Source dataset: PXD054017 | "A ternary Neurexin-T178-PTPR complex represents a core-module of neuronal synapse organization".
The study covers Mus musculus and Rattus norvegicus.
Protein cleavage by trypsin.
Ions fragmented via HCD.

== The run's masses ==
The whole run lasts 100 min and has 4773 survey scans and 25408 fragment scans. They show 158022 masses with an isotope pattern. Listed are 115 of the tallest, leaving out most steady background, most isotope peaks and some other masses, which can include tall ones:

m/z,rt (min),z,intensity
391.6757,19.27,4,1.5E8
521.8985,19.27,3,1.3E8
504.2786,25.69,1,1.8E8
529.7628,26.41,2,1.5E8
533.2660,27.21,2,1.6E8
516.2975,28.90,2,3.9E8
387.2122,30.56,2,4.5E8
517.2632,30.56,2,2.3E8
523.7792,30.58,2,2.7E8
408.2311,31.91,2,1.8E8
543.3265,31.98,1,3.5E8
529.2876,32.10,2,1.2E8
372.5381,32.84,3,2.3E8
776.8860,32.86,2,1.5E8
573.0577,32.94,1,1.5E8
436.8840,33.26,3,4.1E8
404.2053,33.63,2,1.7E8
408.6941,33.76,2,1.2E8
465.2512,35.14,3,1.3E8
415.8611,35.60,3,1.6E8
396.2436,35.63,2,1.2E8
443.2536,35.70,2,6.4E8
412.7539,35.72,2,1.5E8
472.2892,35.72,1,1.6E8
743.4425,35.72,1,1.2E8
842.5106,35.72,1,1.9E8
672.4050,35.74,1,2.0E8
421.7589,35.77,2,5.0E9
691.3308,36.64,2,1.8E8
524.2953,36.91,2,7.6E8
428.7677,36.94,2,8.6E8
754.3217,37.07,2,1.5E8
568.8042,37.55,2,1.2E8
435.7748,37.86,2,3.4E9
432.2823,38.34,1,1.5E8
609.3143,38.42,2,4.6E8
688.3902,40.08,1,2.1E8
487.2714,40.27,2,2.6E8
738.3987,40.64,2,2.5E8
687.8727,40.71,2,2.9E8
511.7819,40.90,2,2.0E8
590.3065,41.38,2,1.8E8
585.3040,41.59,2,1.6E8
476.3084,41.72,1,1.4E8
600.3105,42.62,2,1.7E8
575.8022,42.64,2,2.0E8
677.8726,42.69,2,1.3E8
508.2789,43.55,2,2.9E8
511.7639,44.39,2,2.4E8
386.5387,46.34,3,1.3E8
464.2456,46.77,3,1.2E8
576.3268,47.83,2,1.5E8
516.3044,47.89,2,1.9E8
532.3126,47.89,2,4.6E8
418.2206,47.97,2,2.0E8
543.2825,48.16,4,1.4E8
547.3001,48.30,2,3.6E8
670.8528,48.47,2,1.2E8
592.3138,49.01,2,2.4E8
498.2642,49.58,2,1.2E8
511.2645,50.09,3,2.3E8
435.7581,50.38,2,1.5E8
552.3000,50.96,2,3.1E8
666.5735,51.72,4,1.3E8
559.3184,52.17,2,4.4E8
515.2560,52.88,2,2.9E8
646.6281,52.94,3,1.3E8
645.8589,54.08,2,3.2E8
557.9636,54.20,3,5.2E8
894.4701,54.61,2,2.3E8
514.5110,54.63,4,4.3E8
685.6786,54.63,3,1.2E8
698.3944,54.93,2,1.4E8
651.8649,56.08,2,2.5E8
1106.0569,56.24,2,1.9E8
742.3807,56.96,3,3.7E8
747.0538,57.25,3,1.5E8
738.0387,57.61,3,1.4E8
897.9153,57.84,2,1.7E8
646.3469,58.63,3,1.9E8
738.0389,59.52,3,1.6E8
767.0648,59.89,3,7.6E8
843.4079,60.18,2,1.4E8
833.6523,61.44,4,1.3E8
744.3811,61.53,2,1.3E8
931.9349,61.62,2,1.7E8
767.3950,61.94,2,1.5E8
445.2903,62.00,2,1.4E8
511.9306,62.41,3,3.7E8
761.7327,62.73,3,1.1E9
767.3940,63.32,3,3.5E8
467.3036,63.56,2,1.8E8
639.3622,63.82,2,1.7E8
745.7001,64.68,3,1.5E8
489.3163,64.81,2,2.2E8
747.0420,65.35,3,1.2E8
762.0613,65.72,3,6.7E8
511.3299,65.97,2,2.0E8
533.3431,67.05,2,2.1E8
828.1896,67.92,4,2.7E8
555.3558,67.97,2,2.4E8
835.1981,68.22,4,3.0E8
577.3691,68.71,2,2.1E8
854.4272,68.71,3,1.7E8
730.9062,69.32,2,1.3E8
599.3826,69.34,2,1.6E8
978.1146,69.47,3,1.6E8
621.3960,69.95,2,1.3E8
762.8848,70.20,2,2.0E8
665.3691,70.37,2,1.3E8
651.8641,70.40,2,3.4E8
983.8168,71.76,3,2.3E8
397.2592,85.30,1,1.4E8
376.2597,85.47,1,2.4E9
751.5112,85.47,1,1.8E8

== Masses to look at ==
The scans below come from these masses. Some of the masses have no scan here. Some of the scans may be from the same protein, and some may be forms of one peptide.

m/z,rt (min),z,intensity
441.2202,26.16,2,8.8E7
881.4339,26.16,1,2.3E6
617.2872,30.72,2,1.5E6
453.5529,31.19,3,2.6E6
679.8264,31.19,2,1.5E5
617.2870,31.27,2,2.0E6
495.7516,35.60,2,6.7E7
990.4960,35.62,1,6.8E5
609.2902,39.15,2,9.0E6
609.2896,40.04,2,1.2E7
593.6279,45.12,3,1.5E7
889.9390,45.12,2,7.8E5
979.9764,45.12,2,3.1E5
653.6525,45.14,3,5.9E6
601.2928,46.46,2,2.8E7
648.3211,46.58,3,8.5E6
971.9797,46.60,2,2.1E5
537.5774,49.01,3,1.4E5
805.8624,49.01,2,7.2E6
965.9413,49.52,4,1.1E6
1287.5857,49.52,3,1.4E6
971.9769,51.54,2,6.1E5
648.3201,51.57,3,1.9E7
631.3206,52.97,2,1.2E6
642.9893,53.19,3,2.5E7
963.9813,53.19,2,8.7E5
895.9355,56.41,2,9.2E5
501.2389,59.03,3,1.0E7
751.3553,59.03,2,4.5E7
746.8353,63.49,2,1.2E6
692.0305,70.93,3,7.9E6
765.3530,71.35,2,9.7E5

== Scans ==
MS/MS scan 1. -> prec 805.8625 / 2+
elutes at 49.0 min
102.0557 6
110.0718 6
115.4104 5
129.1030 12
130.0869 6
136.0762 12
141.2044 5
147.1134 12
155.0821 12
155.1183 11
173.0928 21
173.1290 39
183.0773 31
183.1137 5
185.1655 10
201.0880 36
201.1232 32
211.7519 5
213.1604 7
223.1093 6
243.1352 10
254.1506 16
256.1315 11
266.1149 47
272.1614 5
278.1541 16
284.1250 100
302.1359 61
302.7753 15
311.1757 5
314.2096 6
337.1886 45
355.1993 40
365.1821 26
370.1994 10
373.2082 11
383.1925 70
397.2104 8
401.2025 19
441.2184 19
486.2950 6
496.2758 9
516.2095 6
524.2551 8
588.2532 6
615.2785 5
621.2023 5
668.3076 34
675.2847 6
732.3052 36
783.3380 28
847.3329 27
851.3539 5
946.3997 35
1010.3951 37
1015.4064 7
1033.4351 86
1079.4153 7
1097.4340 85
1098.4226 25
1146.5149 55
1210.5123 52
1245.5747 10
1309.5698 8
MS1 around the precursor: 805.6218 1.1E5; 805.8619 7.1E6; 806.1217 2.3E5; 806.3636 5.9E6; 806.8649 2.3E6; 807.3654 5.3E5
Candidates:
1. EATVLSYDGSM[Oxidation]YMK [0.99]
Protein: Neurexin-2 (Nrxn2, Q63374, Rattus norvegicus)
Peak labels:
147.1134,y1
278.1541,y2
441.2184,y3
588.2532,y4
675.2847,y5
732.3052,y6
847.3329,y7
1010.3951,y8
1097.4340,y9
1210.5123,y10
1309.5698,y11
201.0880,b2
302.1359,b3
401.2025,b4
129.1030,y1-H2O
130.0869,y1-NH3
524.2551,y4-CH4SO
668.3076,y6-CH4SO
783.3380,y7-CH4SO
946.3997,y8-CH4SO
1033.4351,y9-CH4SO
1079.4153,y9-H2O
1146.5149,y10-CH4SO
183.0773,b2-H2O
284.1250,b3-H2O
383.1925,b4-H2O
496.2758,b5-H2O
102.0557,a1
173.0928,a2
373.2082,a4
173.1290,int(TV-CO)
183.1137,int(TV-H2O)
185.1655,int(VL-CO)
201.1232,int(TV)
213.1604,int(VL)
254.1506,int(ATV-H2O)
272.1614,int(ATV)
314.2096,int(TVL)
136.0762,imm(Y)

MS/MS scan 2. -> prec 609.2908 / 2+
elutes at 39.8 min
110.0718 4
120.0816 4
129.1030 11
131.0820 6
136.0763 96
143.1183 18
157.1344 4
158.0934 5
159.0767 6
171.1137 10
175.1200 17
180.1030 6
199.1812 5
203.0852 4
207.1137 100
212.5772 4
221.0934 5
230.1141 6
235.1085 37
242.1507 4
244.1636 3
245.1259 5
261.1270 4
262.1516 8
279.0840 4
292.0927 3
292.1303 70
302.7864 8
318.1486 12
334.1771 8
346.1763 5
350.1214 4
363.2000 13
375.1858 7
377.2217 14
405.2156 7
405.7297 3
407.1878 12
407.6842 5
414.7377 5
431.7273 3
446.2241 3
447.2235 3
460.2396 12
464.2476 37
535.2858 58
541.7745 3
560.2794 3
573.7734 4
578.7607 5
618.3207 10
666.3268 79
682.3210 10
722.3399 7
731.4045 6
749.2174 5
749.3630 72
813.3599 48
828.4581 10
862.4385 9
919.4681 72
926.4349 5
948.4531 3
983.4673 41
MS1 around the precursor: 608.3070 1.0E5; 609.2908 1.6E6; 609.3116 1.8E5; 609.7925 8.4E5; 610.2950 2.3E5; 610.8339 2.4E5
Candidates:
1. AYGLM[Oxidation]MATTSR [0.90]
2. AYGLMM[Oxidation]ATTSR [0.10]
These differ only in where the modification sits.
Protein: Neurexin-2 (Nrxn2, Q63374, Rattus norvegicus)
Peak labels (best match):
175.1200,y1
262.1516,y2
363.2000,y3
464.2476,y4
535.2858,y5
666.3268,y6
813.3599,y7
407.1878,y7^2
983.4673,y9
573.7734,y10^2
235.1085,b2
292.1303,b3
405.2156,b4
158.0934,y1-NH3
245.1259,y2-NH3
346.1763,y3-NH3
447.2235,y4-NH3
749.3630,y7-CH4SO
375.1858,y7-CH4SO^2
919.4681,y9-CH4SO
541.7745,y10-CH4SO^2
207.1137,a2
377.2217,a4
143.1183,int(GL-CO)
171.1137,int(GL)
203.0852,int(MA)
221.0934,int(YG)
261.1270,int(LM[Oxidation])
279.0840,int(M[Oxidation]M)
318.1486,int(GLM[Oxidation])
334.1771,int(YGL)
350.1214,int(M[Oxidation]MA)
136.0763,imm(Y)

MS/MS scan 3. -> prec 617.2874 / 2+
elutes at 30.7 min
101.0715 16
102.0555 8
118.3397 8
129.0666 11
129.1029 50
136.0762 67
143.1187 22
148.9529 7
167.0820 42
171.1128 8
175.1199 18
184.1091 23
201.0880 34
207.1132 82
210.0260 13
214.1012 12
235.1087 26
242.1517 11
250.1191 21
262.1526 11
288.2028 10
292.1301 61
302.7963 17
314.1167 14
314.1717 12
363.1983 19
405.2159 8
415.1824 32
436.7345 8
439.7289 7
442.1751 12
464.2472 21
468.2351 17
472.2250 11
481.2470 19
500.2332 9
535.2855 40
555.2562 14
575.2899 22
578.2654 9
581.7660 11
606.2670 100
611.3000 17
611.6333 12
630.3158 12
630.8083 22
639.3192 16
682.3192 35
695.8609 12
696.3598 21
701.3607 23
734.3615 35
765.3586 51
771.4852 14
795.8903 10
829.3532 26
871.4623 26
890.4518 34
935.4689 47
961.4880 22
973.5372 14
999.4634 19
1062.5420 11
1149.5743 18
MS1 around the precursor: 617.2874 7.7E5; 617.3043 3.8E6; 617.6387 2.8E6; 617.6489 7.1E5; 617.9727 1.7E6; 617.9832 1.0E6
Relative to scan 2, the neutral mass is about 15.99 Da heavier. The peaks in common include scan 2's b2, b3, b4, y1, y2, y3, y4 and y5. Moved by the same mass, divided by the ion's charge: that scan's y6 to 682.3192, y7 to 829.3532, y7^2 to 415.1824, y9 to 999.4634, y10^2 to 581.7660.
Candidates:
1. AYGLM[Oxidation]M[Oxidation]ATTSR [0.99]
Protein: Neurexin-2 (Nrxn2, Q63374, Rattus norvegicus)
Peak labels:
175.1199,y1
262.1526,y2
363.1983,y3
464.2472,y4
535.2855,y5
682.3192,y6
829.3532,y7
415.1824,y7^2
999.4634,y9
500.2332,y9^2
581.7660,y10^2
235.1087,b2
292.1301,b3
405.2159,b4
765.3586,y7-CH4SO
935.4689,y9-CH4SO
468.2351,y9-CH4SO^2
207.1132,a2
136.0762,imm(Y)
Probably co-isolated: QMAEIQSTAGVKPSC[Carbamidomethyl]SR [z=3] - y5 606.2670, y6 734.3615, y8 890.4518, y9 961.4880, y10 1062.5420, y11 1149.5743

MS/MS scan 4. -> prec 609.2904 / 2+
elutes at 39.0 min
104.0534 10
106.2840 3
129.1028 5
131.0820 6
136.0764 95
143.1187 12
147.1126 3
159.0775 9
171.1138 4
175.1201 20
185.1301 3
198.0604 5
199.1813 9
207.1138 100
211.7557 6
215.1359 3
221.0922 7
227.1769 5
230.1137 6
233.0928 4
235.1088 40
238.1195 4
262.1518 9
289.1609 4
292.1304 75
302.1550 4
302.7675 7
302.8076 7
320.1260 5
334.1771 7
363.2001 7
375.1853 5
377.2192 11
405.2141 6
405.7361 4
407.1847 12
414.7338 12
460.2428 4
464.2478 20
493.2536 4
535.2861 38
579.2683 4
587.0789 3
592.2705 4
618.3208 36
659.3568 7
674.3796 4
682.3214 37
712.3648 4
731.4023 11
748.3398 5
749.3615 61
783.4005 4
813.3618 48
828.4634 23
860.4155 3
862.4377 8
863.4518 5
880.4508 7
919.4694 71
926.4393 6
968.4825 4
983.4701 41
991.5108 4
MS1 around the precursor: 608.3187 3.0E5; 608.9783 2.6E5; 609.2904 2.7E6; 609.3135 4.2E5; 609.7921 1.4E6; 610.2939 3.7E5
The same precursor as scan 2. A modification may sit on another residue here, which would move the fragments between the two sites. The peaks in common include that scan's y1, y2, y3, y4, y5, y7, y7^2 and y9.
Candidates:
1. AYGLMM[Oxidation]ATTSR [0.99]
Protein: Neurexin-2 (Nrxn2, Q63374, Rattus norvegicus)
Peak labels:
175.1201,y1
262.1518,y2
363.2001,y3
464.2478,y4
535.2861,y5
682.3214,y6
813.3618,y7
407.1847,y7^2
926.4393,y8
983.4701,y9
235.1088,b2
292.1304,b3
405.2141,b4
618.3208,y6-CH4SO
749.3615,y7-CH4SO
375.1853,y7-CH4SO^2
919.4694,y9-CH4SO
207.1138,a2
377.2192,a4
143.1187,int(GL-CO)
171.1138,int(GL)
221.0922,int(YG)
302.1550,int(GLM)
320.1260,int(M[Oxidation]AT)
334.1771,int(YGL)
104.0534,imm(M)
136.0764,imm(Y)

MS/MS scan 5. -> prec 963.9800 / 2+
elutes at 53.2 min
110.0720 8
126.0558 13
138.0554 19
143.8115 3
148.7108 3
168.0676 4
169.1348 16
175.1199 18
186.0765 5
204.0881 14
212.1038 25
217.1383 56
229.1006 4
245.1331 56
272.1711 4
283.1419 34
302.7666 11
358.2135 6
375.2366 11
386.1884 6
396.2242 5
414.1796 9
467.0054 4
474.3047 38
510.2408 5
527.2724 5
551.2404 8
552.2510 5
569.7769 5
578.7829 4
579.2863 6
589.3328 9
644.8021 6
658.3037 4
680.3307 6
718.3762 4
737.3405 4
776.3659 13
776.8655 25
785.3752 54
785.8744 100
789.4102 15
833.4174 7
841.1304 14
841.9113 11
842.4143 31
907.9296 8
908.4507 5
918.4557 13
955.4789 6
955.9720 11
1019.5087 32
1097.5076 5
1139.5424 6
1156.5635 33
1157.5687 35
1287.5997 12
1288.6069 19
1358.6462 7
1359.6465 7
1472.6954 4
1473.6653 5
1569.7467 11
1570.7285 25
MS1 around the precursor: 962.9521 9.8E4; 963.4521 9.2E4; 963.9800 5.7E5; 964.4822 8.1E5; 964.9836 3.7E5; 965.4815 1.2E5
Candidates:
1. IMLPNAMHTEAEDVSLR [0.99]
Protein: Neurexin-2 (Nrxn2, Q63374, Rattus norvegicus)
Peak labels:
175.1199,y1
375.2366,y3
474.3047,y4
589.3328,y5
718.3762,y6
789.4102,y7
918.4557,y8
1019.5087,y9
1156.5635,y10
578.7829,y10^2
1287.5997,y11
1358.6462,y12
1472.6954,y13
1569.7467,y14
785.3752,y14^2
841.9113,y15^2
245.1331,b2
358.2135,b3
908.4507,b8
569.7769,b10^2
776.8655,b14^2
1139.5424,y10-NH3
776.3659,y14-H2O^2
217.1383,a2
955.4789,precursor-NH3^2
212.1038,int(PN)
283.1419,int(PNA)
396.2242,int(LPNA)
414.1796,int(PNAM)
551.2404,int(PNAMH)
110.0720,imm(H)
579.2863,y10^2 iso1
785.8744,y14^2 iso1
955.9720,precursor-NH3^2 iso1
1157.5687,y10 iso1
1359.6465,y12 iso1

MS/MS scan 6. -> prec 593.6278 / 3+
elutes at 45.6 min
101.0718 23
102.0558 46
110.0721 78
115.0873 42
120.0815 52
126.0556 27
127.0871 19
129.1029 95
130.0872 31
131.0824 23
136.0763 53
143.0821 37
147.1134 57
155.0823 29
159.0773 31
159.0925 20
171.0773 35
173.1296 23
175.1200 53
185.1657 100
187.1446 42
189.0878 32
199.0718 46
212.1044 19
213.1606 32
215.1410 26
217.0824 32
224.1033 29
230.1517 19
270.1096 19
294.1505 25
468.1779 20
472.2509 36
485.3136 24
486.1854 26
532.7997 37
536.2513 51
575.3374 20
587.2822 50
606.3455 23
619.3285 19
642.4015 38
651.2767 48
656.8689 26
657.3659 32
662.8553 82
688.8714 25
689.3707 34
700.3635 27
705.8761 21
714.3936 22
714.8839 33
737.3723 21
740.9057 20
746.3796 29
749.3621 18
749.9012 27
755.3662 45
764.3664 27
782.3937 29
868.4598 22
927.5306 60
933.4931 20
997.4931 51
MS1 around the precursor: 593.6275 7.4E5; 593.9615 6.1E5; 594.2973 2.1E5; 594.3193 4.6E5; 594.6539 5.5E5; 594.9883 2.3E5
Candidates:
1. ESADTLRLELDGGQM[Oxidation]K [0.99]
Protein: Neurexin-2 (Nrxn2, Q63374, Rattus norvegicus)
Peak labels:
147.1134,y1
294.1505,y2
536.2513,y5
651.2767,y6
764.3664,y7
688.8714,y12^2
746.3796,y13^2
217.0824,b2
129.1029,y1-H2O
130.0872,y1-NH3
230.1517,y2-CH4SO
472.2509,y5-CH4SO
587.2822,y6-CH4SO
700.3635,y7-CH4SO
656.8689,y12-CH4SO^2
737.3723,y13-H2O^2
199.0718,b2-H2O
270.1096,b3-H2O
486.1854,b5-H2O
755.3662,b7-H2O
868.4598,b8-H2O
997.4931,b9-H2O
102.0558,a1
189.0878,a2
101.0718,imm(Q)
657.3659,y12-CH4SO^2 iso1
689.3707,y12^2 iso1

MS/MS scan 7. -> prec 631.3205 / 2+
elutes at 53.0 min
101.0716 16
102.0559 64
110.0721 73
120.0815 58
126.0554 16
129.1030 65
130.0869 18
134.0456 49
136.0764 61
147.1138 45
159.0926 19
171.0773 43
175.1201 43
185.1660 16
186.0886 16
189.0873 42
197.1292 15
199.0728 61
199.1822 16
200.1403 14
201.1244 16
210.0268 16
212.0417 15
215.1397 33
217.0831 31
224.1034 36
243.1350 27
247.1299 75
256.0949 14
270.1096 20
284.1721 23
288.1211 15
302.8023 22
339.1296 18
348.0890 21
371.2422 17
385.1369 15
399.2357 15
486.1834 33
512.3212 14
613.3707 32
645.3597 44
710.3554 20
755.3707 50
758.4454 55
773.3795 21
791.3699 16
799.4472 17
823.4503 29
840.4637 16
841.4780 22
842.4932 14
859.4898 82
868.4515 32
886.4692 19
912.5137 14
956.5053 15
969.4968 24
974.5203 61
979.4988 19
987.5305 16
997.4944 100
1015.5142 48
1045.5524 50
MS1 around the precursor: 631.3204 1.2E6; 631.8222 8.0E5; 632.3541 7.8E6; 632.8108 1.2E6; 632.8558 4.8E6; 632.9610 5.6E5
Against scan 6, this peptide measures about 517.24 Da lighter. Shared peaks include scan 6's b2. Moved by the same mass: that scan's y6 to 134.0456 (y1 here), y7 to 247.1299 (y2 here).
Candidates:
1. ESADTLRLELD [0.99]
Protein: Neurexin-2 (Nrxn2, Q63374, Rattus norvegicus)
Peak labels:
134.0456,y1
247.1299,y2
645.3597,y5
758.4454,y6
859.4898,y7
974.5203,y8
1045.5524,y9
217.0831,b2
288.1211,b3
773.3795,b7
886.4692,b8
1015.5142,b9
841.4780,y7-H2O
956.5053,y8-H2O
199.0728,b2-H2O
270.1096,b3-H2O
385.1369,b4-H2O
486.1834,b5-H2O
755.3707,b7-H2O
868.4515,b8-H2O
997.4944,b9-H2O
102.0559,a1
189.0873,a2
197.1292,int(TL-H2O)
215.1397,int(TL)
243.1350,int(LE)
371.2422,int(TLR)
399.2357,int(RLE)
512.3212,int(LRLE)

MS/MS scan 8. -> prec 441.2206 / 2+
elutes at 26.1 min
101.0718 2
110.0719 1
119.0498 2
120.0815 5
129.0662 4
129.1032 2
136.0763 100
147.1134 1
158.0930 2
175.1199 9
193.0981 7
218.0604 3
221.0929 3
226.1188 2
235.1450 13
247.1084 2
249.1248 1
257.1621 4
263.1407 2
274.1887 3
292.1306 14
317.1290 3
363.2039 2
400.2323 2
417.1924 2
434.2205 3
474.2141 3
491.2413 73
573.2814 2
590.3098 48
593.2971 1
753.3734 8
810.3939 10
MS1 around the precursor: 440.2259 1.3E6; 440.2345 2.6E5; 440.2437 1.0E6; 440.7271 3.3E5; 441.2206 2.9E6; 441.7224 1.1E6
Candidates:
1. AGYVGC[Carbamidomethyl]VR [0.99]
Protein: Neurexin-2 (Nrxn2, Q63374, Rattus norvegicus)
Peak labels:
175.1199,y1
274.1887,y2
434.2205,y3
491.2413,y4
590.3098,y5
753.3734,y6
810.3939,y7
129.0662,b2
292.1306,b3
158.0930,y1-NH3
257.1621,y2-NH3
417.1924,y3-NH3
474.2141,y4-NH3
573.2814,y5-NH3
101.0718,a2
193.0981,int(GY-CO)
218.0604,int(GC[Carbamidomethyl])
221.0929,int(GY)
235.1450,int(YV-CO)
263.1407,int(YV)
317.1290,int(VGC[Carbamidomethyl])
136.0763,imm(Y)

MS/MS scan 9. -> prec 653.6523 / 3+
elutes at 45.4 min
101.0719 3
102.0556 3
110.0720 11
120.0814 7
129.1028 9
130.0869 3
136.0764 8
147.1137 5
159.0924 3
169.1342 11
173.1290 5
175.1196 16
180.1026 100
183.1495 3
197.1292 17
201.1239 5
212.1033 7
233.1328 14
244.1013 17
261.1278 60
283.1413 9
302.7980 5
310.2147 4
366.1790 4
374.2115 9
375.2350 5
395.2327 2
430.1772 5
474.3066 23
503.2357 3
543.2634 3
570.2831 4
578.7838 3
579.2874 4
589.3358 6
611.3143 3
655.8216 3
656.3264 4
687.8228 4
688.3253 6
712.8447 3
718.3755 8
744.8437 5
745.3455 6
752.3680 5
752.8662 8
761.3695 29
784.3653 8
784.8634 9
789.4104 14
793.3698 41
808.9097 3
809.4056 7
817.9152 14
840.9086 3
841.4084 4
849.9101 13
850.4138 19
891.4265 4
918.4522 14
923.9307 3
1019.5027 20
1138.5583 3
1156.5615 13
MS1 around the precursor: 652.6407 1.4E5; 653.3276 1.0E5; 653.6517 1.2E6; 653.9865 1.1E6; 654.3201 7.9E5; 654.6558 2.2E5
Relative to scan 5, this peptide measures about 31.99 Da heavier. Recurring here: that scan's y4, y5, y6, y7, y8, y9, y10 and y10^2.
Candidates:
1. IM[Oxidation]LPNAM[Oxidation]HTEAEDVSLR [0.99]
Protein: Neurexin-2 (Nrxn2, Q63374, Rattus norvegicus)
Peak labels:
175.1196,y1
375.2350,y3
474.3066,y4
589.3358,y5
718.3755,y6
789.4104,y7
918.4522,y8
1019.5027,y9
1156.5615,y10
578.7838,y10^2
687.8228,y12^2
744.8437,y13^2
793.3698,y14^2
849.9101,y15^2
261.1278,b2
374.2115,b3
1138.5583,y10-H2O
655.8216,y12-CH4SO^2
712.8447,y13-CH4SO^2
761.3695,y14-CH4SO^2
784.3653,y14-H2O^2
784.8634,y14-NH3^2
817.9152,y15-CH4SO^2
840.9086,y15-H2O^2
841.4084,y15-NH3^2
197.1292,b2-CH4SO
310.2147,b3-CH4SO
233.1328,a2
173.1290,int(SL-CO)
201.1239,int(SL)
212.1033,int(PN)
283.1413,int(PNA)
430.1772,int(PNAM[Oxidation])
102.0556,imm(E)
110.0720,imm(H)
579.2874,y10^2 iso1
656.3264,y12-CH4SO^2 iso1
688.3253,y12^2 iso1
745.3455,y13^2 iso1
850.4138,y15^2 iso1

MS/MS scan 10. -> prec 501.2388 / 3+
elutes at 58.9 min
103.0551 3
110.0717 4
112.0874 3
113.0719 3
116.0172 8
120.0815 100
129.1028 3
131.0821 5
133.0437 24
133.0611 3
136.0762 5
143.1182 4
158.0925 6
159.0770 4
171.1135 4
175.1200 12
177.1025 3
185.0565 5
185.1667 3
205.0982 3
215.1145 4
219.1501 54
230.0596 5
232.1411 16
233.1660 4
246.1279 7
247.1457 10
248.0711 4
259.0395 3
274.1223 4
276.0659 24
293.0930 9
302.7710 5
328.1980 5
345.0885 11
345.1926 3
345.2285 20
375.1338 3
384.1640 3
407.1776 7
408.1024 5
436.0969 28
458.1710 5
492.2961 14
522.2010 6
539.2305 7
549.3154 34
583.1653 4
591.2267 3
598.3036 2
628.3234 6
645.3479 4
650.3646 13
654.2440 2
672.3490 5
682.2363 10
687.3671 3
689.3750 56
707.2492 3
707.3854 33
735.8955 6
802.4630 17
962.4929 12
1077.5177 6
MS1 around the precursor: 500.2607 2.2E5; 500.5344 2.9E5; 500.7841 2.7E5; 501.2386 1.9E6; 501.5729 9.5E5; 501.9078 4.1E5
Candidates:
1. FVC[Carbamidomethyl]DC[Carbamidomethyl]IGTGFLGR [0.99]
Protein: Neurexin-2 (Nrxn2, Q63374, Rattus norvegicus)
Peak labels:
175.1200,y1
232.1411,y2
345.2285,y3
492.2961,y4
549.3154,y5
650.3646,y6
707.3854,y7
247.1457,b2
407.1776,b3
522.2010,b4
682.2363,b5
158.0925,y1-NH3
215.1145,y2-NH3
328.1980,y3-NH3
689.3750,y7-H2O
345.1926,y7-H2O^2
802.4630,y8-H2O
962.4929,y9-H2O
1077.5177,y10-H2O
219.1501,a2
654.2440,a5
131.0821,int(GT-CO)
143.1182,int(IG-CO)
159.0770,int(GT)
171.1135,int(IG)
177.1025,int(GF-CO)
205.0982,int(GF)
246.1279,int(C[Carbamidomethyl]I-CO)
248.0711,int(C[Carbamidomethyl]D-CO)
274.1223,int(C[Carbamidomethyl]I)
276.0659,int(C[Carbamidomethyl]D)
375.1338,int(VC[Carbamidomethyl]D)
436.0969,int(C[Carbamidomethyl]DC[Carbamidomethyl])
112.0874,imm(R-NH3)
120.0815,imm(F)
133.0437,imm(C(cam))

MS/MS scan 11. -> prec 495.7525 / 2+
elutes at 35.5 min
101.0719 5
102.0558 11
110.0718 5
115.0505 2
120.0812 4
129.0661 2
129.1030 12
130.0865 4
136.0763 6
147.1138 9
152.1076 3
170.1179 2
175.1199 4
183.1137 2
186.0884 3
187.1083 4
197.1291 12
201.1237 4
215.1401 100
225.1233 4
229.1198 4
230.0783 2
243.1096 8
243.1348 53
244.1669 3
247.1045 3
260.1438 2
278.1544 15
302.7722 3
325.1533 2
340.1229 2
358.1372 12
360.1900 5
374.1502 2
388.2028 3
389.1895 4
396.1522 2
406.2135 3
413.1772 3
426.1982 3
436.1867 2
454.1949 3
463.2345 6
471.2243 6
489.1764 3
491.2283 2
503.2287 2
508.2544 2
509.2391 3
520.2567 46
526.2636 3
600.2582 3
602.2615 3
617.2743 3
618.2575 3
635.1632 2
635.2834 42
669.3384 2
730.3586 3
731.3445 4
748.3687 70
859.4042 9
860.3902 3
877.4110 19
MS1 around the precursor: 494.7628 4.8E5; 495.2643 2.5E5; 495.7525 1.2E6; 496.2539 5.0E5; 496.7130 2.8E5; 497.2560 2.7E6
Candidates:
1. LELDGGQMK [0.99]
Protein: Neurexin-2 (Nrxn2, Q63374, Rattus norvegicus)
Peak labels:
147.1138,y1
278.1544,y2
406.2135,y3
463.2345,y4
520.2567,y5
635.2834,y6
748.3687,y7
877.4110,y8
243.1348,b2
129.1030,y1-H2O
130.0865,y1-NH3
260.1438,y2-H2O
388.2028,y3-H2O
389.1895,y3-NH3
503.2287,y5-NH3
617.2743,y6-H2O
618.2575,y6-NH3
730.3586,y7-H2O
731.3445,y7-NH3
859.4042,y8-H2O
860.3902,y8-NH3
225.1233,b2-H2O
215.1401,a2
115.0505,int(GG)
186.0884,int(GQ)
201.1237,int(LD-CO)
229.1198,int(LD)
230.0783,int(DGG)
243.1096,int(GGQ)
358.1372,int(DGGQ)
374.1502,int(GGQM)
101.0719,imm(Q)
102.0558,imm(E)

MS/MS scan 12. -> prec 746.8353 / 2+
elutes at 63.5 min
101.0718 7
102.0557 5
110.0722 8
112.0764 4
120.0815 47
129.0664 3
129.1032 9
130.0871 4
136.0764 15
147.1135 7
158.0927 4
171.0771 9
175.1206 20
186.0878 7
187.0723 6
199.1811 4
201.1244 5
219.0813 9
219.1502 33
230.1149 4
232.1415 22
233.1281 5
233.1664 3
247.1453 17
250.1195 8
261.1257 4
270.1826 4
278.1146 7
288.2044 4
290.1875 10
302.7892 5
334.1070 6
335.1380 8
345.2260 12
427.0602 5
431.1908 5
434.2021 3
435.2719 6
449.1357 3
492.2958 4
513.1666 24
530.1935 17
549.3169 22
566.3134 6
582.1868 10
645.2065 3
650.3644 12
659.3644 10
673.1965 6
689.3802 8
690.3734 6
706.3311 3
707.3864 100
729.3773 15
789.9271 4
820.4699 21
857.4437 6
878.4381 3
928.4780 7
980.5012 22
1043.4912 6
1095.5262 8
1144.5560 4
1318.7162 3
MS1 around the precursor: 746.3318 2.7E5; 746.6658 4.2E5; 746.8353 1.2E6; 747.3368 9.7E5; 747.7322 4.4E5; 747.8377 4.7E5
Compared with scan 10, this peptide measures about 9.04 Da lighter. Recurring here: scan 10's b2, y1, y2, y3, y4, y5, y6 and y7. Moved by the same mass: that scan's b4 to 513.1666, b5 to 673.1965.
Candidates:
1. FVC[Trioxidation]DC[Carbamidomethyl]IGTGFLGR [0.90]
Protein: Neurexin-2 (Nrxn2, Q63374, Rattus norvegicus)
Peak labels:
175.1206,y1
232.1415,y2
345.2260,y3
492.2958,y4
549.3169,y5
650.3644,y6
707.3864,y7
820.4699,y8
980.5012,y9
1095.5262,y10
247.1453,b2
513.1666,b4
673.1965,b5
158.0927,y1-NH3
689.3802,y7-H2O
219.1502,a2
645.2065,a5
427.0602,int(C[Trioxidation]DC[Carbamidomethyl])
120.0815,imm(F)

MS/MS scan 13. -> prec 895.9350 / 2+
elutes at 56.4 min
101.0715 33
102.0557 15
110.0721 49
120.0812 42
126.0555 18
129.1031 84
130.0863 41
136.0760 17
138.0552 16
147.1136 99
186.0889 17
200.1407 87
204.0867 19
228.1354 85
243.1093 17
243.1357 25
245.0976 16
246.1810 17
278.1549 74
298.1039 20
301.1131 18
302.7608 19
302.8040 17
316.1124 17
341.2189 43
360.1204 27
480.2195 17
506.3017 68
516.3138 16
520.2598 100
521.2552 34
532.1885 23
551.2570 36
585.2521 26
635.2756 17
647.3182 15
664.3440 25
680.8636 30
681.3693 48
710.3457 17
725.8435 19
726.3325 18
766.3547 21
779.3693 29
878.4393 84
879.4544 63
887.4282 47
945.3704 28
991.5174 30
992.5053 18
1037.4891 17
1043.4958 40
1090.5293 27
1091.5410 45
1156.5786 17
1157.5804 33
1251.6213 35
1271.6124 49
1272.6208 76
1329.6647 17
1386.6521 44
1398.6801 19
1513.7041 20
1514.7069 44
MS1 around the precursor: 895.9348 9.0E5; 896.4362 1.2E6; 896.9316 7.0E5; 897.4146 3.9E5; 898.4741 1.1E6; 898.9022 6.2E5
Relative to scan 11, this peptide measures about 800.36 Da heavier. The peaks in common include that scan's y1, y2, y5 and y6. Shifted by that mass: that scan's b2 to 1043.4958 (b9 here).
Candidates:
1. [Formyl]-ESADTLRLELDGGQMK [0.75]
2. ES[Formyl]ADTLRLELDGGQMK [0.05]
These differ only in where the modification sits.
Protein: Neurexin-2 (Nrxn2, Q63374, Rattus norvegicus)
Peak labels (best match):
147.1136,y1
278.1549,y2
520.2598,y5
635.2756,y6
680.8636,y12^2
316.1124,b3
532.1885,b5
1043.4958,b9
1156.5786,b10
1271.6124,b11
1513.7041,b14
129.1031,y1-H2O
130.0863,y1-NH3
298.1039,b3-H2O
887.4282,precursor-NH3^2
243.1093,int(GGQ)
101.0715,imm(Q)
102.0557,imm(E)
681.3693,y12^2 iso1
1272.6208,b11 iso1

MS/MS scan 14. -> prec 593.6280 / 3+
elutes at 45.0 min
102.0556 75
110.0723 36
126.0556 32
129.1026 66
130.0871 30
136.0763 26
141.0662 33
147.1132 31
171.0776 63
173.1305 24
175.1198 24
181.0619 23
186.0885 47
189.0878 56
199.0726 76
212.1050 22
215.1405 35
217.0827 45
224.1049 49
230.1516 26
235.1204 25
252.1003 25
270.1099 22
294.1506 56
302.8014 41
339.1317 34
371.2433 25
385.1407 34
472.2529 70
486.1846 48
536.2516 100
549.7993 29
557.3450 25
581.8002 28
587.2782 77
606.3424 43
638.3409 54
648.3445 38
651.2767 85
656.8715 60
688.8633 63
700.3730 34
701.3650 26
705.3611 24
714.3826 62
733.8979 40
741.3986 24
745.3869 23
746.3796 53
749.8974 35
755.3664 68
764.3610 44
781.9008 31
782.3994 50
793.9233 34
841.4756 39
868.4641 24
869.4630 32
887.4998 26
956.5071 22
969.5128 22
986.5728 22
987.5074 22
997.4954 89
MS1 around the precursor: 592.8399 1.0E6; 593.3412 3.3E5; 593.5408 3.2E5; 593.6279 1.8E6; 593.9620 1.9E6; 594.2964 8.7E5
Same precursor as scan 6. The peaks in common include scan 6's b2, y1, y2, y5, y6, y7, y12^2 and y13^2.
Candidates:
1. ESADTLRLELDGGQM[Oxidation]K [0.99]
Protein: Neurexin-2 (Nrxn2, Q63374, Rattus norvegicus)
Peak labels:
147.1132,y1
294.1506,y2
536.2516,y5
651.2767,y6
764.3610,y7
581.8002,y10^2
638.3409,y11^2
688.8633,y12^2
746.3796,y13^2
781.9008,y14^2
217.0827,b2
129.1026,y1-H2O
130.0871,y1-NH3
230.1516,y2-CH4SO
472.2529,y5-CH4SO
587.2782,y6-CH4SO
549.7993,y10-CH4SO^2
606.3424,y11-CH4SO^2
656.8715,y12-CH4SO^2
714.3826,y13-CH4SO^2
749.8974,y14-CH4SO^2
199.0726,b2-H2O
270.1099,b3-H2O
385.1407,b4-H2O
486.1846,b5-H2O
755.3664,b7-H2O
868.4641,b8-H2O
997.4954,b9-H2O
102.0556,a1
189.0878,a2
186.0885,int(GQ)
215.1405,int(TL)
371.2433,int(TLR)
782.3994,y14^2 iso1

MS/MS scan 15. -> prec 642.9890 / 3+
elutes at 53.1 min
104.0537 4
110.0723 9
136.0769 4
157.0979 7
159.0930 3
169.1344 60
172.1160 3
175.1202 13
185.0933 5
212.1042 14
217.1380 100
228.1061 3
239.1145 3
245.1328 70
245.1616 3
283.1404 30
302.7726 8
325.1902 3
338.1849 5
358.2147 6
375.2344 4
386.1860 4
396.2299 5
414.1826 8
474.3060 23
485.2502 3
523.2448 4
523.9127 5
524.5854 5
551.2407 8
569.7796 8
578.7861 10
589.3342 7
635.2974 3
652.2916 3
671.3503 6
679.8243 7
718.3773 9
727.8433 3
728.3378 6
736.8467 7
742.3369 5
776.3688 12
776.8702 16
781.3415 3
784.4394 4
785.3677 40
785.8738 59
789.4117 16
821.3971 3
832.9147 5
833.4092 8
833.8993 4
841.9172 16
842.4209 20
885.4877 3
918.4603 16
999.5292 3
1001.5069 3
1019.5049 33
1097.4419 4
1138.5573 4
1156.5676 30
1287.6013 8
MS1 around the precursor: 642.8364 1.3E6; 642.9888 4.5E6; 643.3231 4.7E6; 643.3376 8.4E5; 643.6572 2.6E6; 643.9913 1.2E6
Same neutral mass as scan 5, in a different charge state and at about the same time. Recurring here: scan 5's y7, y8, y9, y10, y10^2, y11, y14^2 and y15^2.
Candidates:
1. IMLPNAMHTEAEDVSLR [0.99]
Protein: Neurexin-2 (Nrxn2, Q63374, Rattus norvegicus)
Peak labels:
175.1202,y1
375.2344,y3
474.3060,y4
589.3342,y5
718.3773,y6
789.4117,y7
918.4603,y8
1019.5049,y9
1156.5676,y10
578.7861,y10^2
1287.6013,y11
679.8243,y12^2
736.8467,y13^2
785.3677,y14^2
841.9172,y15^2
245.1328,b2
358.2147,b3
1138.5573,b10
569.7796,b10^2
776.8702,b14^2
1001.5069,y9-H2O
635.2974,y11-H2O^2
727.8433,y13-H2O^2
728.3378,y13-NH3^2
776.3688,y14-H2O^2
832.9147,y15-H2O^2
833.4092,y15-NH3^2
217.1380,a2
212.1042,int(PN)
239.1145,int(HT)
283.1404,int(PNA)
325.1902,int(LPN)
414.1826,int(PNAM)
551.2407,int(PNAMH)
652.2916,int(PNAMHT)
104.0537,imm(M)
110.0723,imm(H)
785.8738,y14^2 iso1
842.4209,y15^2 iso1
Probably co-isolated: SPTNTISVYFR [z=2] - b2 185.0933, y3 485.2502, y5 671.3503, y6 784.4394, y7 885.4877, y8 999.5292

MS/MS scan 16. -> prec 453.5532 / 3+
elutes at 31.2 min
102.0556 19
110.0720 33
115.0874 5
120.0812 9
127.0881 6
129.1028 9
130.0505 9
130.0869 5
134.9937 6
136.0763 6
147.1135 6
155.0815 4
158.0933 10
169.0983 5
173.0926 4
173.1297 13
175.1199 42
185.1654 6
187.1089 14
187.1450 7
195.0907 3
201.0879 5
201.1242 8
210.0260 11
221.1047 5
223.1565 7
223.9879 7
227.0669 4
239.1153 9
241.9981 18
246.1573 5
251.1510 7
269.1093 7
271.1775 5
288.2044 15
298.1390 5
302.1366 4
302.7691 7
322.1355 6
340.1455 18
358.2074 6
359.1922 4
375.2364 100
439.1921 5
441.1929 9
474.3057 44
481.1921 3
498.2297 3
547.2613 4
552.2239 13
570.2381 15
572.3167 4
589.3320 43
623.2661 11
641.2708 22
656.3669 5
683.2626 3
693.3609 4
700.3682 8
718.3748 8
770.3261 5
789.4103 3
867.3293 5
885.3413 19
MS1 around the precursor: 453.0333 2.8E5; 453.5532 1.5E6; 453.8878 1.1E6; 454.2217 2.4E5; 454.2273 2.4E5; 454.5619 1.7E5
Against scan 15, this peptide measures about 568.31 Da lighter. Shared peaks include that scan's y1, y3, y4, y5, y6 and y7. Shifted by that mass: that scan's b10 to 570.2381 (b5 here).
Candidates:
1. AMHTEAEDVSLR [0.99]
Protein: Neurexin-2 (Nrxn2, Q63374, Rattus norvegicus)
Peak labels:
175.1199,y1
288.2044,y2
375.2364,y3
474.3057,y4
589.3320,y5
718.3748,y6
789.4103,y7
340.1455,b3
441.1929,b4
570.2381,b5
641.2708,b6
885.3413,b8
158.0933,y1-NH3
271.1775,y2-NH3
358.2074,y3-NH3
700.3682,y6-H2O
322.1355,b3-H2O
552.2239,b5-H2O
623.2661,b6-H2O
867.3293,b8-H2O
169.0983,int(VS-H2O)
173.0926,int(EA-CO)
173.1297,int(SL-CO)
187.1089,int(VS)
201.0879,int(EA)
201.1242,int(SL)
221.1047,int(HT-H2O)
239.1153,int(HT)
269.1093,int(MH)
302.1366,int(TEA)
439.1921,int(HTEA)
102.0556,imm(E)
110.0720,imm(H)

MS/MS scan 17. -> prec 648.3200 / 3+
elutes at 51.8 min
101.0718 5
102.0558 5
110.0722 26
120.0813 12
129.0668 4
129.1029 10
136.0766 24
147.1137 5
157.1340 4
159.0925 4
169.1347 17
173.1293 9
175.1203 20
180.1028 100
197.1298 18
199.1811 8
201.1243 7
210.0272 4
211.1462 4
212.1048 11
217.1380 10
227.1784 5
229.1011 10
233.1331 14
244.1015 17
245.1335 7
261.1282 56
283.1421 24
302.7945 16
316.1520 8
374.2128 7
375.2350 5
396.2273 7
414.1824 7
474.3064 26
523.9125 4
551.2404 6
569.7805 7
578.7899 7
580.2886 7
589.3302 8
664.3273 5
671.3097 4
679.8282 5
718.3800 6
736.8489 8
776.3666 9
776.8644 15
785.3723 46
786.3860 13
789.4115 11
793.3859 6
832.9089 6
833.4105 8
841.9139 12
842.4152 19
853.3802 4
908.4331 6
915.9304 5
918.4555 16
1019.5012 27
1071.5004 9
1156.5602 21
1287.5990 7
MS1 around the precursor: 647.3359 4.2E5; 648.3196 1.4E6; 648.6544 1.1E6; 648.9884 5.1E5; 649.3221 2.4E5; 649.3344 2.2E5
Against scan 9, the neutral mass is about 16.00 Da lighter. Shared peaks include that scan's y4, y5, y6, y7, y8, y9, y10 and y10^2. Moved by the same mass, divided by the ion's charge: that scan's y12^2 to 679.8282, y13^2 to 736.8489, y14^2 to 785.3723, y15^2 to 841.9139.
Candidates:
1. IM[Oxidation]LPNAMHTEAEDVSLR [0.99]
Protein: Neurexin-2 (Nrxn2, Q63374, Rattus norvegicus)
Peak labels:
175.1203,y1
375.2350,y3
474.3064,y4
589.3302,y5
718.3800,y6
789.4115,y7
918.4555,y8
1019.5012,y9
1156.5602,y10
578.7899,y10^2
1287.5990,y11
679.8282,y12^2
736.8489,y13^2
785.3723,y14^2
841.9139,y15^2
261.1282,b2
374.2128,b3
569.7805,y10-H2O^2
671.3097,y12-NH3^2
776.3666,y14-H2O^2
776.8644,y14-NH3^2
832.9089,y15-H2O^2
833.4105,y15-NH3^2
197.1298,b2-CH4SO
233.1331,a2
173.1293,int(SL-CO)
201.1243,int(SL)
211.1462,int(LP)
212.1048,int(PN)
283.1421,int(PNA)
396.2273,int(LPNA)
414.1824,int(PNAM)
551.2404,int(PNAMH)
102.0558,imm(E)
110.0722,imm(H)
842.4152,y15^2 iso1

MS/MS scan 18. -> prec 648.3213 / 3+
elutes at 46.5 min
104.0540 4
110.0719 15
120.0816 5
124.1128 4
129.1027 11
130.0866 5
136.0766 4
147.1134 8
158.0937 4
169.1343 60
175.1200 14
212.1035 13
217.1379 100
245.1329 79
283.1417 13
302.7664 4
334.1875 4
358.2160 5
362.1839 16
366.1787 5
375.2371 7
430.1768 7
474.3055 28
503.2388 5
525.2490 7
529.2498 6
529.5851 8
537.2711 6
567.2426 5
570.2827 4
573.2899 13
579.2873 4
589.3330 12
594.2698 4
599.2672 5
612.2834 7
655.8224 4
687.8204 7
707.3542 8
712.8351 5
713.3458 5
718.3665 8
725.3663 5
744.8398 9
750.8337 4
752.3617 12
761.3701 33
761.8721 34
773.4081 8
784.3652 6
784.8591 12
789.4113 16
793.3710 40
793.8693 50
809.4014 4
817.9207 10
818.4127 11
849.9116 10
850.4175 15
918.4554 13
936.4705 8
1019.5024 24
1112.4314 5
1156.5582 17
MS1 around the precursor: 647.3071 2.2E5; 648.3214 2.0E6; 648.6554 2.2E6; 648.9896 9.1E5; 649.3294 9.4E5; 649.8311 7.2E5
The same precursor as scan 17, but 5 min earlier. A modification may sit on another residue here, which would move the fragments between the two sites. Recurring here: scan 17's y3, y4, y5, y6, y7, y8, y9 and y10.
Candidates:
1. IMLPNAM[Oxidation]HTEAEDVSLR [0.99]
Protein: Neurexin-2 (Nrxn2, Q63374, Rattus norvegicus)
Peak labels:
175.1200,y1
375.2371,y3
474.3055,y4
589.3330,y5
718.3665,y6
789.4113,y7
918.4554,y8
1019.5024,y9
1156.5582,y10
687.8204,y12^2
744.8398,y13^2
793.3710,y14^2
529.2498,y14^3
849.9116,y15^2
245.1329,b2
358.2160,b3
784.8591,b14^2
158.0937,y1-NH3
655.8224,y12-CH4SO^2
761.3701,y14-CH4SO^2
784.3652,y14-H2O^2
217.1379,a2
212.1035,int(PN)
283.1417,int(PNA)
430.1768,int(PNAM[Oxidation])
104.0540,imm(M)
110.0719,imm(H)
529.5851,y14^3 iso1
761.8721,y14-CH4SO^2 iso1
793.8693,y14^2 iso1
850.4175,y15^2 iso1

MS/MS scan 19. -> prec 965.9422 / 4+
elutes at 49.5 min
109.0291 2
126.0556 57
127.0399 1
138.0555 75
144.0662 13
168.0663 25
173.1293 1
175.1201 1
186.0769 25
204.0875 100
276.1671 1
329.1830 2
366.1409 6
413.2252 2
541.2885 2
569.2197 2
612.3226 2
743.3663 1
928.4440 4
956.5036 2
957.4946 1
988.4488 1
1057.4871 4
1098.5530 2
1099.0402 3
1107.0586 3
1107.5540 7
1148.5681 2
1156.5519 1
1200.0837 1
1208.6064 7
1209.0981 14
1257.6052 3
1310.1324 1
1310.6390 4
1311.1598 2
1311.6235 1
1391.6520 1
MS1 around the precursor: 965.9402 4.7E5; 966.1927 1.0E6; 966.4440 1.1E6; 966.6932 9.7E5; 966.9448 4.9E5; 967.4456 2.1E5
Candidates:
1. SLQLSVDNVTVEGQMAGAHTR with an N-glycan of about 1648 Da, composition not settled [0.90]
Protein: Neurexin-2 (Nrxn2, Q63374, Rattus norvegicus)
Peak labels:
175.1201,y1
276.1671,y2
413.2252,y3
541.2885,y5
612.3226,y6
743.3663,y7
928.4440,y9
1057.4871,y10
1156.5519,y11
1257.6052,y12
329.1830,b3
956.5036,b9
173.1293,a2
138.0555,oxonium HexNAc fragment
144.0662,oxonium HexNAc fragment
168.0663,oxonium HexNAc-2H2O
186.0769,oxonium HexNAc-H2O
204.0875,oxonium HexNAc
366.1409,oxonium HexHexNAc
1107.0586,Y0^2
1208.6064,Y1^2
1310.1324,Y2^2
1107.5540,Y0^2 iso1
1209.0981,Y1^2 iso1
1310.6390,Y2^2 iso1

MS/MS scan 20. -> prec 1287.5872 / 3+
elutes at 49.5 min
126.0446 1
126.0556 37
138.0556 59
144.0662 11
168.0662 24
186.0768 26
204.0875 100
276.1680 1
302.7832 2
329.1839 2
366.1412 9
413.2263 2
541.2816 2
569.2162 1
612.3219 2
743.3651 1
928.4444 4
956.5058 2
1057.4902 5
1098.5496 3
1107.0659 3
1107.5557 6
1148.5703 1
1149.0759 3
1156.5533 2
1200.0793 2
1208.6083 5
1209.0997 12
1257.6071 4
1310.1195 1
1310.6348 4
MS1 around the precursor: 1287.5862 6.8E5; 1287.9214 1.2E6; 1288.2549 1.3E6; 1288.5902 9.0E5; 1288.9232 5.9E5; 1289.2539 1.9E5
Candidates:
1. SLQLSVDNVTVEGQMAGAHTR, glycosylated (about 1648 Da of glycan, composition uncertain) [0.90]
Protein: Neurexin-2 (Nrxn2, Q63374, Rattus norvegicus)
Peak labels:
276.1680,y2
413.2263,y3
541.2816,y5
612.3219,y6
743.3651,y7
928.4444,y9
1057.4902,y10
1156.5533,y11
1257.6071,y12
329.1839,b3
956.5058,b9
138.0556,oxonium HexNAc fragment
144.0662,oxonium HexNAc fragment
168.0662,oxonium HexNAc-2H2O
186.0768,oxonium HexNAc-H2O
204.0875,oxonium HexNAc
366.1412,oxonium HexHexNAc
1107.0659,Y0^2
1208.6083,Y1^2
1310.1195,Y2^2
1209.0997,Y1^2 iso1

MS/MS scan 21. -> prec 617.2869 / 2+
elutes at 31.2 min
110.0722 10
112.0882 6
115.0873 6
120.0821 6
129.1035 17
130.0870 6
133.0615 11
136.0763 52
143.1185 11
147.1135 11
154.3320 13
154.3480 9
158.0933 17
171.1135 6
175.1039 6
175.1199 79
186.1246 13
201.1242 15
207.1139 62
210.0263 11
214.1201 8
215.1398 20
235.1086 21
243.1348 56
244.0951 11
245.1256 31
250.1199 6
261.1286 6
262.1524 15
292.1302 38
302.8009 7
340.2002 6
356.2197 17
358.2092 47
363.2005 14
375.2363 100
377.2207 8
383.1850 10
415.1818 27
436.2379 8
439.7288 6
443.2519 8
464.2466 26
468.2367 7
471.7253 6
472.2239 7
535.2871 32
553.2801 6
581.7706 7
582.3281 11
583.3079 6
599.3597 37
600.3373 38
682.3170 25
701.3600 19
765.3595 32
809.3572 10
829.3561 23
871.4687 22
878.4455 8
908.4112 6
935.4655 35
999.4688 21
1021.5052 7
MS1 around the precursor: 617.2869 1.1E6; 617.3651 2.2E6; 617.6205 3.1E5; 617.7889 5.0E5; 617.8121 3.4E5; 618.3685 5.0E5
The same precursor as scan 3. Shared peaks include scan 3's y3, y4, y5, y6, y7, y7^2, y9 and y10^2.
Candidates:
1. AYGLM[Oxidation]M[Oxidation]ATTSR [0.99]
Protein: Neurexin-2 (Nrxn2, Q63374, Rattus norvegicus)
Peak labels:
175.1199,y1
262.1524,y2
363.2005,y3
464.2466,y4
535.2871,y5
682.3170,y6
829.3561,y7
415.1818,y7^2
471.7253,y8^2
999.4688,y9
581.7706,y10^2
235.1086,b2
292.1302,b3
158.0933,y1-NH3
245.1256,y2-NH3
765.3595,y7-CH4SO
383.1850,y7-CH4SO^2
878.4455,y8-CH4SO
439.7288,y8-CH4SO^2
935.4655,y9-CH4SO
207.1139,a2
143.1185,int(GL-CO)
171.1135,int(GL)
261.1286,int(LM[Oxidation])
112.0882,imm(R-NH3)
136.0763,imm(Y)
472.2239,y8^2 iso1

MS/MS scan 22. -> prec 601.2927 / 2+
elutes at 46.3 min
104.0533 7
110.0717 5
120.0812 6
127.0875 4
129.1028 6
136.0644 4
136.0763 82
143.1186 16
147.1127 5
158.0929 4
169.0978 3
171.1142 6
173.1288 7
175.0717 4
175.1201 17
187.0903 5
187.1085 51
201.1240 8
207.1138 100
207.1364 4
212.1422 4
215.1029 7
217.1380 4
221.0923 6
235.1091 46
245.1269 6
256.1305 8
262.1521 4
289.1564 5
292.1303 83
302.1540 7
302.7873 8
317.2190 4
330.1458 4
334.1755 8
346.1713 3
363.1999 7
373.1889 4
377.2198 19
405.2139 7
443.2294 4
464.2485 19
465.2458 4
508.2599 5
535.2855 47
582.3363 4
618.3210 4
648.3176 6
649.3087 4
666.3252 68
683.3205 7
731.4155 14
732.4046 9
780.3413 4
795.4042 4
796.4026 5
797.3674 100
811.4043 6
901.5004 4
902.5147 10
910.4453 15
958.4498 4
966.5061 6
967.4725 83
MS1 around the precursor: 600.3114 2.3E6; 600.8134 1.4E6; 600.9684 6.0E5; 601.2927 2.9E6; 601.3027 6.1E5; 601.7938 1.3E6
Compared with scan 4, this peptide measures about 16.00 Da lighter. The peaks in common include scan 4's b2, b3, b4, y1, y2, y3, y4 and y5. Moved by the same mass: that scan's y6 to 666.3252, y7 to 797.3674, y8 to 910.4453, y9 to 967.4725.
Candidates:
1. AYGLMMATTSR [0.99]
Protein: Neurexin-2 (Nrxn2, Q63374, Rattus norvegicus)
Peak labels:
175.1201,y1
262.1521,y2
363.1999,y3
464.2485,y4
535.2855,y5
666.3252,y6
797.3674,y7
910.4453,y8
967.4725,y9
235.1091,b2
292.1303,b3
405.2139,b4
158.0929,y1-NH3
245.1269,y2-NH3
346.1713,y3-NH3
648.3176,y6-H2O
780.3413,y7-NH3
207.1138,a2
377.2198,a4
143.1186,int(GL-CO)
171.1142,int(GL)
221.0923,int(YG)
302.1540,int(GLM)
334.1755,int(YGL)
104.0533,imm(M)
136.0763,imm(Y)

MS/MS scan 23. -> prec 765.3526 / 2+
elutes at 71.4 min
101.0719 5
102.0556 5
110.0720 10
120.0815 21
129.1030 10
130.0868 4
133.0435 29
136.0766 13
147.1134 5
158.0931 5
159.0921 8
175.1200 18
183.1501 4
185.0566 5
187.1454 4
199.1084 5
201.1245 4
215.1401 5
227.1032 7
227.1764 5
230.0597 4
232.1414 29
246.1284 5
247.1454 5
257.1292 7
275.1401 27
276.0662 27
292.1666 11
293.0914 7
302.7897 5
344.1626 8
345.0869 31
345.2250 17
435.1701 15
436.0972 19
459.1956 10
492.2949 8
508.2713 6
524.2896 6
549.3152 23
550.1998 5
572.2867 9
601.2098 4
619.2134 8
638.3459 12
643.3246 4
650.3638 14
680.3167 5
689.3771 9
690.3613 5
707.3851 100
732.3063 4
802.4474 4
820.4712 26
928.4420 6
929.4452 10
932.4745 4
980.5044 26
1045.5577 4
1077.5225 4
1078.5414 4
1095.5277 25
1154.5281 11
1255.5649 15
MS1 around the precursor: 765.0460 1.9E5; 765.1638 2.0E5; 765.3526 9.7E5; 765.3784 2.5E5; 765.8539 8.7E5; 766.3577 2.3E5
Compared with scan 10, this peptide measures about 28.00 Da heavier. The peaks in common include that scan's y1, y2, y3, y4, y5, y6 and y7. Moved by the same mass: scan 10's b2 to 275.1401, b3 to 435.1701, b4 to 550.1998.
Candidates:
1. [Formyl]-FVC[Carbamidomethyl]DC[Carbamidomethyl]IGTGFLGR [0.85]
Protein: Neurexin-2 (Nrxn2, Q63374, Rattus norvegicus)
Peak labels:
175.1200,y1
232.1414,y2
345.2250,y3
492.2949,y4
549.3152,y5
650.3638,y6
707.3851,y7
820.4712,y8
980.5044,y9
1095.5277,y10
1255.5649,y11
275.1401,b2
435.1701,b3
550.1998,b4
158.0931,y1-NH3
689.3771,y7-H2O
690.3613,y7-NH3
1077.5225,y10-H2O
257.1292,b2-H2O
247.1454,a2
276.0662,int(C[Carbamidomethyl]D)
436.0972,int(C[Carbamidomethyl]DC[Carbamidomethyl])
120.0815,imm(F)
133.0435,imm(C(cam))

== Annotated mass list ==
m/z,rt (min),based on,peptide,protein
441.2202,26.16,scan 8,AGYVGC[Carbamidomethyl]VR,Nrxn2
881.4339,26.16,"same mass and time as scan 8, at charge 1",AGYVGC[Carbamidomethyl]VR,Nrxn2
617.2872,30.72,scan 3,AYGLM[Oxidation]M[Oxidation]ATTSR,Nrxn2
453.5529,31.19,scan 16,AMHTEAEDVSLR,Nrxn2
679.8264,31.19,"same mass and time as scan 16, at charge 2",AMHTEAEDVSLR,Nrxn2
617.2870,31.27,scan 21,AYGLM[Oxidation]M[Oxidation]ATTSR,Nrxn2
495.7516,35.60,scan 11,LELDGGQMK,Nrxn2
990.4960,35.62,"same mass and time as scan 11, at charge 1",LELDGGQMK,Nrxn2
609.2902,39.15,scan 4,AYGLMM[Oxidation]ATTSR,Nrxn2
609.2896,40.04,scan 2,AYGLM[Oxidation]MATTSR (site uncertain),Nrxn2
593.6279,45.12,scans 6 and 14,ESADTLRLELDGGQM[Oxidation]K,Nrxn2
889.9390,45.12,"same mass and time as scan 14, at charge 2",ESADTLRLELDGGQM[Oxidation]K,Nrxn2
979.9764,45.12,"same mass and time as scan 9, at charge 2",IM[Oxidation]LPNAM[Oxidation]HTEAEDVSLR,Nrxn2
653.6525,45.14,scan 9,IM[Oxidation]LPNAM[Oxidation]HTEAEDVSLR,Nrxn2
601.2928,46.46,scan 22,AYGLMMATTSR,Nrxn2
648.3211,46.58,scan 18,IMLPNAM[Oxidation]HTEAEDVSLR,Nrxn2
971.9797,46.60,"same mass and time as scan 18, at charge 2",IMLPNAM[Oxidation]HTEAEDVSLR,Nrxn2
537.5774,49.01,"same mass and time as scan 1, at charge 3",EATVLSYDGSM[Oxidation]YMK,Nrxn2
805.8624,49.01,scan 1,EATVLSYDGSM[Oxidation]YMK,Nrxn2
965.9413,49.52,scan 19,"SLQLSVDNVTVEGQMAGAHTR with an N-glycan of about 1648 Da, composition not settled",Nrxn2
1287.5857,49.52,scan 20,SLQLSVDNVTVEGQMAGAHTR carrying about 1648 Da of N-glycan of unsettled composition,Nrxn2
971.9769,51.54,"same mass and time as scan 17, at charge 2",IM[Oxidation]LPNAMHTEAEDVSLR,Nrxn2
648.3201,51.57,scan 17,IM[Oxidation]LPNAMHTEAEDVSLR,Nrxn2
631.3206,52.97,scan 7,ESADTLRLELD,Nrxn2
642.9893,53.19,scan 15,IMLPNAMHTEAEDVSLR,Nrxn2
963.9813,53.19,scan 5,IMLPNAMHTEAEDVSLR,Nrxn2
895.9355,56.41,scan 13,[Formyl]-ESADTLRLELDGGQMK (site uncertain),Nrxn2
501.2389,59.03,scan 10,FVC[Carbamidomethyl]DC[Carbamidomethyl]IGTGFLGR,Nrxn2
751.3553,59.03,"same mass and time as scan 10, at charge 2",FVC[Carbamidomethyl]DC[Carbamidomethyl]IGTGFLGR,Nrxn2
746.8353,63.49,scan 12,FVC[Trioxidation]DC[Carbamidomethyl]IGTGFLGR,Nrxn2
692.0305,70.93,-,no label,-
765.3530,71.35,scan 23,[Formyl]-FVC[Carbamidomethyl]DC[Carbamidomethyl]IGTGFLGR,Nrxn2

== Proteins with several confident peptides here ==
- Scans 1, 2, 3, 4, 5, 6, 7, 8, 9, 10, 11, 12, 13, 14, 15, 16, 17, 18, 19, 20, 21, 22 and 23: 10 peptides of Neurexin-2 (Nrxn2, Q63374, Rattus norvegicus). These scans cover residues 652-659, 712-724, 729-759, 765-791 and 837-857 of its 1715 residues.